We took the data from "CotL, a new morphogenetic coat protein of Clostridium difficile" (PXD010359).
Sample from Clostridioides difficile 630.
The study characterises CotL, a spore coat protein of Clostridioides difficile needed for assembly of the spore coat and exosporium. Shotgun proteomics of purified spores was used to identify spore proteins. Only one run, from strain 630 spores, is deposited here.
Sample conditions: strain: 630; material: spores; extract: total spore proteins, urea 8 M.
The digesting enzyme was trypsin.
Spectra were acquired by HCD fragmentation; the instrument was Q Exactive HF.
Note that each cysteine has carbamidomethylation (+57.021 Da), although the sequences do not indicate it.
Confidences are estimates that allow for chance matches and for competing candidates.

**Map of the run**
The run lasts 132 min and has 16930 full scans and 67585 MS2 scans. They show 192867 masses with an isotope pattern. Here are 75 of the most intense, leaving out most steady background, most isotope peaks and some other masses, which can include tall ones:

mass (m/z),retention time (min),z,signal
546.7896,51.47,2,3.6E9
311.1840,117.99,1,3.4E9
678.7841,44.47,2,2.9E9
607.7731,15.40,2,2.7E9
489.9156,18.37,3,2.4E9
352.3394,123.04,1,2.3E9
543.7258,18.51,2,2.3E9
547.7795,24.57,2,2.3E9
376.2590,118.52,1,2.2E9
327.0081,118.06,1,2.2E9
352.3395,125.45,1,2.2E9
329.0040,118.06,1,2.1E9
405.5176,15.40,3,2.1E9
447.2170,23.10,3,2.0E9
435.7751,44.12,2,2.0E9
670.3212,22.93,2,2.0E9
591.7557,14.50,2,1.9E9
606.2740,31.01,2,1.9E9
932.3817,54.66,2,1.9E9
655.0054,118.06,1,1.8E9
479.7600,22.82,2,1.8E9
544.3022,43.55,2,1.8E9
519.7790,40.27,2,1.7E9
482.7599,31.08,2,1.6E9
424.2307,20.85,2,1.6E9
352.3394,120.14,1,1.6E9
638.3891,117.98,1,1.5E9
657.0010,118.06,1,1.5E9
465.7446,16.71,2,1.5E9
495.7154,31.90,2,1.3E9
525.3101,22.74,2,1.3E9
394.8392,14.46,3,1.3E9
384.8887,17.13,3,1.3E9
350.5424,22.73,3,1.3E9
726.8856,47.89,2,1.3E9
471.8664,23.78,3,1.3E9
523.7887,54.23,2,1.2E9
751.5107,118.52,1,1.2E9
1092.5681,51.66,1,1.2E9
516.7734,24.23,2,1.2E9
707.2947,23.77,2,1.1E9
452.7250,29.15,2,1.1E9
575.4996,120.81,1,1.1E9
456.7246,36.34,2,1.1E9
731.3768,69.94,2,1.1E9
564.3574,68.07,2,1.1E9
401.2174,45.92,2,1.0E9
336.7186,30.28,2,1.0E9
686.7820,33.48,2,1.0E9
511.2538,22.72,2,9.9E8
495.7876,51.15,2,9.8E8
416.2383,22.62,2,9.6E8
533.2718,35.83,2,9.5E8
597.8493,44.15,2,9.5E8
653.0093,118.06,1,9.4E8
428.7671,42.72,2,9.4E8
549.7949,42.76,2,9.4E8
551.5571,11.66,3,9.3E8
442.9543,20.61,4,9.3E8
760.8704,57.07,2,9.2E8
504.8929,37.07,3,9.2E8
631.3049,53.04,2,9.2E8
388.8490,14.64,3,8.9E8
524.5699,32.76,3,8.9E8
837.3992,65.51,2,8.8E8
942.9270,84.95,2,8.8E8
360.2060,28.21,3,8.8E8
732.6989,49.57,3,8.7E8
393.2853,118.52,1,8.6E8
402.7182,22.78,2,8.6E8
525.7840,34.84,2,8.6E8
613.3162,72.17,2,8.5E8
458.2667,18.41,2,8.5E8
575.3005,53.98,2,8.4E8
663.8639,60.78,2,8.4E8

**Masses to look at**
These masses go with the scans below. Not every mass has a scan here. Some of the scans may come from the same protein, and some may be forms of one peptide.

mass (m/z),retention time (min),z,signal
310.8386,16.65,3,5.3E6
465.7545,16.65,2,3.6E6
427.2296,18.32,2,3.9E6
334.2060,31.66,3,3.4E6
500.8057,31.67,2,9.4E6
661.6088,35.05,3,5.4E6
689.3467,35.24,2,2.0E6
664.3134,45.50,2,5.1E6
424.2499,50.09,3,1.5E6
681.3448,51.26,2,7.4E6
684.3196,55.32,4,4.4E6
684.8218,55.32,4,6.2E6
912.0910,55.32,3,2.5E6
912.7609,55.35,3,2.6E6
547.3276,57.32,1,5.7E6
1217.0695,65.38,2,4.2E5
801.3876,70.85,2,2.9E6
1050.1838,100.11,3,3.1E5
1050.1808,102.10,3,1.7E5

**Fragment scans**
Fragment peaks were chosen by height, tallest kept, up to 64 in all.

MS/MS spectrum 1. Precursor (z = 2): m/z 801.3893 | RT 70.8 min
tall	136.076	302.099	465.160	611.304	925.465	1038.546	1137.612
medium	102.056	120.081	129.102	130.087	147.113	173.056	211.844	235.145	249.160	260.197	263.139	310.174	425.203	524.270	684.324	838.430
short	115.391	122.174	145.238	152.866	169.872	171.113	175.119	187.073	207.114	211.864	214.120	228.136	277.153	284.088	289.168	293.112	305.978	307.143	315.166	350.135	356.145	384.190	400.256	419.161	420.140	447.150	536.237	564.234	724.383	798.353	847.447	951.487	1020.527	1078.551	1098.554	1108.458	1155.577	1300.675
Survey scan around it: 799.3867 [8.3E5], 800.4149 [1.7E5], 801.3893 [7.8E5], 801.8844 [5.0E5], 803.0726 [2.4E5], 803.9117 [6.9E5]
Ion assignments:
302.099: b3
1038.546: y9
136.076: Imm-Y
925.465: y8
465.160: b4
611.304: y5
1137.612: y10
310.174: y2
147.113: y1
129.102: y1-H2O
425.203: y3
173.056: b2
235.145: int(YV-CO)
130.087: y1-NH3
524.270: y4
263.139: int(YV)
838.430: y7
102.056: Imm-E
564.234: b5
284.088: b3-H2O
536.237: a5
315.166: int(ISN)
724.383: y6
447.150: b4-H2O
293.112: int(EY)
350.135: int(GEY)
228.136: int(NI)
1300.675: y11
1020.527: y9-H2O
187.073: int(GE)
Best candidate: DGEYVISNISVDYK
Match probability: 99%
Competing matches: none
From: DUF3785 domain-containing protein (CD630_23860, Q181X2)

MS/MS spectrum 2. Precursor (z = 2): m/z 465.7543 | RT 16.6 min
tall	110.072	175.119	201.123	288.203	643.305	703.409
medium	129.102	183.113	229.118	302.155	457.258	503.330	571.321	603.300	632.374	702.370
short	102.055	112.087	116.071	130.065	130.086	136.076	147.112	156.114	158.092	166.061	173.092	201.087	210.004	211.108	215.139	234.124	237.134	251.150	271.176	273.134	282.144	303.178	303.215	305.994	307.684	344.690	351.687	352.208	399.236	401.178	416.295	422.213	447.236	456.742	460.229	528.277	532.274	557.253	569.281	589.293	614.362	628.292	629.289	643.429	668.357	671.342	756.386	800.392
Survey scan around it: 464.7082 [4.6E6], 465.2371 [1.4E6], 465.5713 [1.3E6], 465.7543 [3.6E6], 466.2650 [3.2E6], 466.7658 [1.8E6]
Ion assignments:
288.203: y2
643.305: b5
175.119: y1
800.392: y6-NH3
102.055: Imm-E
271.176: y2-NH3
158.092: y1-NH3
215.139: a2
401.178: int(RED)
344.690: y5++
671.342: y5-NH3
756.386: b6
399.236: b3
532.274: y4
112.087: Imm-R-NH3
528.277: b4
Best candidate: IEREDIR
Match probability: 95%
Competing matches: none
From: Thiamine biosynthesis protein ThiH (thiH, Q185U4)

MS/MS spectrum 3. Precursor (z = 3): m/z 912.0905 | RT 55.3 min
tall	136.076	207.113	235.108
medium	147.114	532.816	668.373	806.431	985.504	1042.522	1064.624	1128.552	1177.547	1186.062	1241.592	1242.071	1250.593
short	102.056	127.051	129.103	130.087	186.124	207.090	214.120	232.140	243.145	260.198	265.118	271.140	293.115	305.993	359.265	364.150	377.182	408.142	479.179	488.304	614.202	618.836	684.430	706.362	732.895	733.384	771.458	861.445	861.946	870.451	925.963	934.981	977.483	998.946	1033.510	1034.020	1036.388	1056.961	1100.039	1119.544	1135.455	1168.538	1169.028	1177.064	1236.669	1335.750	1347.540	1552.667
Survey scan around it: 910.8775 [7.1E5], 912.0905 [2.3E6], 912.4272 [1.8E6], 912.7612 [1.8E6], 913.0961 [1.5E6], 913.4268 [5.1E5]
Ion assignments:
207.113: a2
136.076: Imm-Y
235.108: b2
1064.624: y9
1186.062: y21++
532.816: y9++
1042.522: y18++
1128.552: y20++
1250.593: y22++
806.431: y14++
1177.547: y21-NH3++
147.114: y1
668.373: y12++
985.504: y17++
1241.592: y22-H2O++
1242.071: y22-NH3++
260.198: y2
861.946: y15-NH3++
293.115: int(YE)
870.451: y15++
129.103: y1-H2O
934.981: y16++
732.895: y13++
618.836: y11++
265.118: int(YE-CO)
771.458: y7
359.265: y3
1236.669: y11
684.430: y6
364.150: b3
1119.544: y20-H2O++
1034.020: y18-NH3++
1100.039: y19++
925.963: y16-H2O++
1335.750: y12
130.087: y1-NH3
102.056: Imm-E
1177.064: y21-H2O++
1033.510: y18-H2O++
861.445: y15-H2O++
488.304: y4
408.142: int(YED)
479.179: b4
Best candidate: AYEDGDNTEQFEVGDHRSPVEVLK
Match probability: 99%
Competing matches: none
From: Thiamine biosynthesis protein ThiH (thiH, Q185U4)

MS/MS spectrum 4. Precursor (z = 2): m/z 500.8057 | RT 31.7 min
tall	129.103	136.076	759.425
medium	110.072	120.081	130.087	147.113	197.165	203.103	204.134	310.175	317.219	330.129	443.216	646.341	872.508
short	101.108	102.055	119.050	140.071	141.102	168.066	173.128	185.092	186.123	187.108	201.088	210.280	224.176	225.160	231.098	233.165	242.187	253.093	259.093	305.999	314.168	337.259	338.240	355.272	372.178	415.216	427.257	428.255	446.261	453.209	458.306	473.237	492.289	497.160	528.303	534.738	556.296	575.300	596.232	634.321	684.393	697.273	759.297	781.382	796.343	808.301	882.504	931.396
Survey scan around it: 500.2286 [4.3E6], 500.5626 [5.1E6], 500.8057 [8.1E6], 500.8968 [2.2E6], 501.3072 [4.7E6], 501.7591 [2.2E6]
Ion assignments:
129.103: y1-H2O
759.425: y7
646.341: y6
872.508: y8
147.113: y1
204.134: y2
443.216: int(IAEE)
130.087: y1-NH3
317.219: y3
330.129: int(AEE)
186.123: y2-H2O
242.187: b2
224.176: b2-H2O
446.261: y4
684.393: b6
225.160: b2-NH3
575.300: y5
355.272: b3
492.289: prec-NH3++
101.108: a1
337.259: b3-H2O
428.255: y4-H2O
187.108: y2-NH3
372.178: int(EEI)
102.055: Imm-E
427.257: int(LIAE)
Best candidate: KLIAEEIGK
Match probability: 99%
Competing matches: none
From: Thiamine biosynthesis protein ThiH (thiH, Q185U4)

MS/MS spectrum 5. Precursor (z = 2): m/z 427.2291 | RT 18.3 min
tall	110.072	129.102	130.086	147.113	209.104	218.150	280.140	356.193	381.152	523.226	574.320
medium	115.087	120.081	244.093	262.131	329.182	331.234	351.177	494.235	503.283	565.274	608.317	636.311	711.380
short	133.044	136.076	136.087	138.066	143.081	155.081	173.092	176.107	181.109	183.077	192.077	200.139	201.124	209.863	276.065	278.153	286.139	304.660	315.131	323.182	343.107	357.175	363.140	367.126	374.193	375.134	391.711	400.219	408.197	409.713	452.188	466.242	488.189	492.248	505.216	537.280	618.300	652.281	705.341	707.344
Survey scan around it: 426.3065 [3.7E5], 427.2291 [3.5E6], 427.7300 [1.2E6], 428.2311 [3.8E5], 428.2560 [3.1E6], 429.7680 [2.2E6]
Ion assignments:
147.113: y1
129.102: y1-H2O
130.086: y1-NH3
523.226: b4
218.150: y2
636.311: b5
331.234: y3
120.081: Imm-F
200.139: y2-H2O
707.344: b6
136.076: Imm-Y
201.124: y2-NH3
505.216: b4-H2O
618.300: b5-H2O
408.197: b3
Best candidate: YFPDIAK
Match probability: 80%
Competing matches: something unlisted [20%]
From: Domain of uncharacterized function (DUF1836) (SAMEA1710456_00765, A0AAX3H0F4), if the peptide is right

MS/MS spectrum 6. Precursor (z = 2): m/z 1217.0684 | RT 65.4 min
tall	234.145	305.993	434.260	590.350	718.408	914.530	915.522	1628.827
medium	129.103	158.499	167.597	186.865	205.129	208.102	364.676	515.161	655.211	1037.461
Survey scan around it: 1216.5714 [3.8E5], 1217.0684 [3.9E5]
Ion assignments:
914.530: y9
434.260: y4
718.408: y7
590.350: y6
234.145: y2
129.103: y1-H2O
Best candidate: EENCSALINDEENPVQGVSISK as its M+1 isotope
Match probability: 90%
Competing matches: none
From: DUF3785 domain-containing protein (CD630_23860, Q181X2)

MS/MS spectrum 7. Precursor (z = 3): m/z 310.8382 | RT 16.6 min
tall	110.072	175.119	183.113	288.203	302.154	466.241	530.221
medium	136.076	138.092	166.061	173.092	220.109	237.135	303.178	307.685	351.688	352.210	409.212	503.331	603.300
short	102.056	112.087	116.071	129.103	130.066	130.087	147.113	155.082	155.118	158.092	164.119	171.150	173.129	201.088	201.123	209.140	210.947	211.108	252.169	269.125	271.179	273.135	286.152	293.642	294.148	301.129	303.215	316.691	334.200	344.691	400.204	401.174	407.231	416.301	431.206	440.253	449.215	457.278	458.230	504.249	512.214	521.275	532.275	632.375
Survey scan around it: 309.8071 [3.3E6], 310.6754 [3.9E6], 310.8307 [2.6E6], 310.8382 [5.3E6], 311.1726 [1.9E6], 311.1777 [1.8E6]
Same neutral mass as scan 2, at another charge and at about the same time. Recurring here: scan 2's y1, y2, y4 and y5++.
Ion assignments:
288.203: y2
175.119: y1
409.212: y6++
102.056: Imm-E
158.092: y1-NH3
400.204: y6-H2O++
344.691: y5++
112.087: Imm-R-NH3
271.179: y2-NH3
532.275: y4
Best candidate: IEREDIR
Match probability: 90%
Competing matches: none
From: Thiamine biosynthesis protein ThiH (thiH, Q185U4)

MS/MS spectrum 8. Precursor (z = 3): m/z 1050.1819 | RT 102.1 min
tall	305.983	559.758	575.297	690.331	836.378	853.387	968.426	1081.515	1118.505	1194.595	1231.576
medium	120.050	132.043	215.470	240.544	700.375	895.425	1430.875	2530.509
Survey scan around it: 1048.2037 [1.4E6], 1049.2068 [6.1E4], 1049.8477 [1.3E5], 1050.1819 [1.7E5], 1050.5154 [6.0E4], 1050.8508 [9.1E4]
Ion assignments:
1118.505: b10-NH3
559.758: b10-NH3++
1081.515: y9
968.426: y8
853.387: b7
1231.576: b11-NH3
575.297: b5-NH3
1194.595: y10
836.378: b7-NH3
690.331: y6
895.425: b16-NH3++
Best candidate: QIHNVCTPNALTTLNEFLIDYGDEELK as its M+1 isotope
Match probability: 40%
Competing matches: Q[Deamidated]IHNVCTPNALTTLNEFLIDYGDEELK [10%]; QIHN[Deamidated]VCTPNALTTLNEFLIDYGDEELK [5%]; something unlisted [45%]
Either deamidation, or the instrument picked a heavier isotope.
From: Thiamine biosynthesis protein ThiH (thiH, Q185U4), if the peptide is right

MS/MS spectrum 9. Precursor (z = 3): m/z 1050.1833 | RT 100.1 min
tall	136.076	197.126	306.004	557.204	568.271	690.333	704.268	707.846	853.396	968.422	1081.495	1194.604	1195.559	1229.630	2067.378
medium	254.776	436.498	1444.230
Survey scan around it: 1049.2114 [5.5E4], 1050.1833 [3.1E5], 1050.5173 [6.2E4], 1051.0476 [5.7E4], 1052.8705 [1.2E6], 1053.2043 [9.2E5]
Ion assignments:
853.396: b7
1194.604: y10
1081.495: y9
968.422: y8
690.333: y6
568.271: b10++
136.076: Imm-Y
1229.630: b21++
Best candidate: QIHNVCTPNALTTLNEFLIDYGDEELK as its M+1 isotope
Match probability: 60%
Competing matches: something unlisted [40%]
From: Thiamine biosynthesis protein ThiH (thiH, Q185U4), if the peptide is right

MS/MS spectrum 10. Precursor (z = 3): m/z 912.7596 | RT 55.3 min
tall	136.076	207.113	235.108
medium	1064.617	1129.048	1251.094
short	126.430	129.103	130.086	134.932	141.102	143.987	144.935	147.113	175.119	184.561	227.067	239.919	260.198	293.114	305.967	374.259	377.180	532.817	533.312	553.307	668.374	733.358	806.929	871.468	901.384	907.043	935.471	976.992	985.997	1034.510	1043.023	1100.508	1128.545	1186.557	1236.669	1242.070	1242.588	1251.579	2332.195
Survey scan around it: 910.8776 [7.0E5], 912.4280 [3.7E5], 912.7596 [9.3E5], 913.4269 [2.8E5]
Ion assignments:
207.113: a2
136.076: Imm-Y
235.108: b2
1064.617: y9
1129.048: y20++
1251.094: y22++
129.103: y1-H2O
1043.023: y18++
260.198: y2
130.086: y1-NH3
1186.557: y21++
293.114: int(YE)
1242.070: y22-H2O++
985.997: y17++
532.817: y9++
147.113: y1
1034.510: y18-NH3++
1236.669: y11
668.374: y12++
935.471: y16++
976.992: y17-H2O++
Best candidate: AYEDGDNTEQ[Deamidated]FEVGDHRSPVEVLK as its M+1 isotope
Match probability: 90%
Competing matches: none
From: Thiamine biosynthesis protein ThiH (thiH, Q185U4)

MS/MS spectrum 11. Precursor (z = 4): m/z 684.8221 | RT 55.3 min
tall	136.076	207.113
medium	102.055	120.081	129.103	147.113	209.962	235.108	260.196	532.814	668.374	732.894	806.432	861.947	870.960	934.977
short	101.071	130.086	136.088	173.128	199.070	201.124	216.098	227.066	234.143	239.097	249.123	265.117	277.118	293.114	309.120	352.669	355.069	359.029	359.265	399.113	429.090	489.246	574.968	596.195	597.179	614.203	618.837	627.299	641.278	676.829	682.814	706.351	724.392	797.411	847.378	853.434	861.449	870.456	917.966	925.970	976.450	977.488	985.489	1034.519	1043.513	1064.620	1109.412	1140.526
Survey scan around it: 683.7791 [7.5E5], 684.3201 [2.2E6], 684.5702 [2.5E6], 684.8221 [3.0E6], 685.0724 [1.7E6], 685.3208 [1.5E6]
Ion assignments:
136.076: Imm-Y
207.113: a2
235.108: b2
806.432: y14++
532.814: y9++
120.081: Imm-F
129.103: y1-H2O
147.113: y1
861.947: y15-NH3++
732.894: y13++
668.374: y12++
870.960: y15++ iso1
102.055: Imm-E
934.977: y16++
260.196: y2
1064.620: y9
618.837: y11++
870.456: y15++
130.086: y1-NH3
861.449: y15-H2O++
359.265: y3
277.118: int(FE)
101.071: Imm-Q
216.098: int(NT)
249.123: int(FE-CO)
293.114: int(YE)
925.970: y16-H2O++
265.117: int(YE-CO)
Best candidate: AYEDGDNTEQFEVGDHRSPVEVLK as its M+2 isotope
Match probability: 98%
Competing matches: none
From: Thiamine biosynthesis protein ThiH (thiH, Q185U4)

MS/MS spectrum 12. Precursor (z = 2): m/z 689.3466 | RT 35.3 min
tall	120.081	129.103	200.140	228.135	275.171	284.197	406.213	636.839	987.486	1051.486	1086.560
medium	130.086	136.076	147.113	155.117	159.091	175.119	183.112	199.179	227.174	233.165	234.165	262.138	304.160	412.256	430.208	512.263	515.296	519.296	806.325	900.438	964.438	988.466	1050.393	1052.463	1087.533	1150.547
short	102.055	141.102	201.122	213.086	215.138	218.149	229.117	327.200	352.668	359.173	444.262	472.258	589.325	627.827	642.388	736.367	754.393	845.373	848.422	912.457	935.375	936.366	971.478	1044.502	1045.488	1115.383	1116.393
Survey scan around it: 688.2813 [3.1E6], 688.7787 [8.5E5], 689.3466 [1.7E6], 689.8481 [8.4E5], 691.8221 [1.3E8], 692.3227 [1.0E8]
Ion assignments:
200.140: a2
987.486: y9-CH4SO
228.135: b2
1051.486: y9
175.119: y1
1150.547: y10
964.438: y8
304.160: y2
589.325: y5
327.200: b3
736.367: y6
102.055: Imm-E
Best candidate: NIVSNNM[Oxidation]TALER
Match probability: 90%
Competing matches: none
From: Thiamine biosynthesis protein ThiH (thiH, Q185U4)

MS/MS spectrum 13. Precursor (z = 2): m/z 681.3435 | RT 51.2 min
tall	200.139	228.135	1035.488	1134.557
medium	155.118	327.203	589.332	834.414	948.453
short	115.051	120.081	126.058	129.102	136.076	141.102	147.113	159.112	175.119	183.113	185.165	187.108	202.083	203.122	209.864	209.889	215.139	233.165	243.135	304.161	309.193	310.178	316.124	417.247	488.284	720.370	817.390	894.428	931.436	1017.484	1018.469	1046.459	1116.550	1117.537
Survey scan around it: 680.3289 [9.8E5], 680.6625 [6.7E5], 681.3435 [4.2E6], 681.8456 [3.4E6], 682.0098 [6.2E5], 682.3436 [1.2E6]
Relative to scan 12, this peptide measures about 16.01 Da lighter. Recurring here: scan 12's b2, b3, y1, y2 and y5. Moved by the same mass: scan 12's y6 to 720.370, y8 to 948.453, y9 to 1035.488, y10 to 1134.557.
Ion assignments:
200.139: a2
1035.488: y9
1134.557: y10
228.135: b2
948.453: y8
589.332: y5
327.203: b3
834.414: y7
175.119: y1
720.370: y6
1117.537: y10-NH3
488.284: y4
1018.469: y9-NH3
417.247: y3
304.161: y2
187.108: int(VS)
215.139: int(LE-CO)
931.436: y8-NH3
1116.550: y10-H2O
310.178: b3-NH3
1017.484: y9-H2O
202.083: int(SN)
243.135: int(LE)
309.193: b3-H2O
817.390: y7-NH3
316.124: int(SNN)
159.112: int(VS-CO)
Best candidate: NIVSNNMTALER
Match probability: 99%
Competing matches: none
From: Thiamine biosynthesis protein ThiH (thiH, Q185U4)

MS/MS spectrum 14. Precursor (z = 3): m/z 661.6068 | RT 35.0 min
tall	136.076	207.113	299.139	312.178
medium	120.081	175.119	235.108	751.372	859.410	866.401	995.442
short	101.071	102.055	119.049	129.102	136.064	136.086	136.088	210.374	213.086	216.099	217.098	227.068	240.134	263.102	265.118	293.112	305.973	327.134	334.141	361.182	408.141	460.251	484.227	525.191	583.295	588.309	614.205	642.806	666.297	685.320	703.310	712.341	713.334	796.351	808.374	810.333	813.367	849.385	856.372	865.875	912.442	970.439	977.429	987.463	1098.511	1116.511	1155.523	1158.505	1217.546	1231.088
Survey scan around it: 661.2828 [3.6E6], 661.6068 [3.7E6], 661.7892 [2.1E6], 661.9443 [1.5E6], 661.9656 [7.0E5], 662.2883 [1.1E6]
Ion assignments:
136.076: Imm-Y
207.113: a2
312.178: y2
120.081: Imm-F
175.119: y1
235.108: b2
859.410: y7
712.341: y6
484.227: y4
583.295: y5
987.463: y8
265.118: int(YE-CO)
293.112: int(YE)
1116.511: y9
217.098: b2-H2O
408.141: int(YED)
102.055: Imm-E
970.439: y8-NH3
1217.546: y10
101.071: Imm-Q
810.333: y14++
Best candidate: AYEDGDN[Deamidated]TEQFEVGDHR
Match probability: 75%
Competing matches: AYEDGDNTEQFEVGDHR as its M+1 isotope [10%]
Either deamidation, or the instrument picked a heavier isotope.
From: Thiamine biosynthesis protein ThiH (thiH, Q185U4)

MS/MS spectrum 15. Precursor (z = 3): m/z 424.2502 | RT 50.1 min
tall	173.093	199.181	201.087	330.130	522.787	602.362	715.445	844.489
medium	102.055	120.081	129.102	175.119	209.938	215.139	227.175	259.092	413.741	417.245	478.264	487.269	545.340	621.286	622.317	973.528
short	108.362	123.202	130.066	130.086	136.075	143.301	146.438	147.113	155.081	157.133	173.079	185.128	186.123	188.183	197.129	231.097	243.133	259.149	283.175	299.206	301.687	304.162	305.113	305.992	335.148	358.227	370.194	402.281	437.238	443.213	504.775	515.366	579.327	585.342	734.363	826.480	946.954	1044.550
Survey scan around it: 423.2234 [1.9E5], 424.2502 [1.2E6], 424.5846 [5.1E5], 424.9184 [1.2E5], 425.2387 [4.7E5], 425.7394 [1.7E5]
Ion assignments:
199.181: a2
602.362: y5
201.087: int(AE)
522.787: y9++
844.489: y7
173.093: int(AE-CO)
715.445: y6
330.130: int(AEE)
175.119: y1
417.245: y3
227.175: b2
413.741: y7-H2O++
215.139: int(EI-CO)
545.340: y4
478.264: y8-H2O++
973.528: y8
487.269: y8++
102.055: Imm-E
259.092: int(EE)
358.227: y6++
186.123: int(GK)
443.213: int(IAEE)
185.128: int(IA)
579.327: y10++
301.687: y5++
304.162: y2
299.206: int(IGK)
826.480: y7-H2O
157.133: int(IA-CO)
243.133: int(EI)
231.097: int(EE-CO)
Best candidate: LIAEEIGKIER
Match probability: 99%
Competing matches: none
From: Thiamine biosynthesis protein ThiH (thiH, Q185U4)

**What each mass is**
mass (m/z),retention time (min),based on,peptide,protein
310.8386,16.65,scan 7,IEREDIR,thiH
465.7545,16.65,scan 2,IEREDIR,thiH
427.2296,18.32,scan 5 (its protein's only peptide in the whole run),YFPDIAK (uncertain),"Domain of uncharacterized function (DUF1836) (A0AAX3H0F4), if the peptide is right (rests on one peptide)"
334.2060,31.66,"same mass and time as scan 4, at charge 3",KLIAEEIGK,thiH
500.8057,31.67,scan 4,KLIAEEIGK,thiH
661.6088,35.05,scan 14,AYEDGDN[Deamidated]TEQFEVGDHR (uncertain),thiH
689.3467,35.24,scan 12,NIVSNNM[Oxidation]TALER,thiH
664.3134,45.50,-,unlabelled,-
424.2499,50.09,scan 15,LIAEEIGKIER,thiH
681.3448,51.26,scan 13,NIVSNNMTALER,thiH
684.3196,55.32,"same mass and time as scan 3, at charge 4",AYEDGDNTEQFEVGDHRSPVEVLK,thiH
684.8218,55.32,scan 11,AYEDGDNTEQFEVGDHRSPVEVLK as its M+2 isotope,thiH
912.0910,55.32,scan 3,AYEDGDNTEQFEVGDHRSPVEVLK,thiH
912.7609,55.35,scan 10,AYEDGDNTEQ[Deamidated]FEVGDHRSPVEVLK as its M+1 isotope,thiH
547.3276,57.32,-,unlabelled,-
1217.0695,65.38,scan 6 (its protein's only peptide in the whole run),EENCSALINDEENPVQGVSISK as its M+1 isotope,DUF3785 domain-containing protein (Q181X2) (rests on one peptide)
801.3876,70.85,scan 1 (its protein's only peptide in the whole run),DGEYVISNISVDYK,DUF3785 domain-containing protein (Q181X2) (rests on one peptide)
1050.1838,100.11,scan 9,QIHNVCTPNALTTLNEFLIDYGDEELK as its M+1 isotope (uncertain),"thiH, if the peptide is right"
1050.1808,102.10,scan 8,QIHNVCTPNALTTLNEFLIDYGDEELK as its M+1 isotope (only a guess),"thiH, if the peptide is right"

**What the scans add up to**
- Scans 1 and 6: 2 peptides of DUF3785 domain-containing protein (CD630_23860, Q181X2). These scans cover residues 17-38 and 87-100 of its 139 residues.
- Scans 2, 3, 4, 7, 10, 11, 12, 13, 14 and 15: 6 peptides of Thiamine biosynthesis protein ThiH (thiH, Q185U4). These scans cover residues 337-360 and 424-451 of its 458 residues. Scans 8 and 9 may belong here too.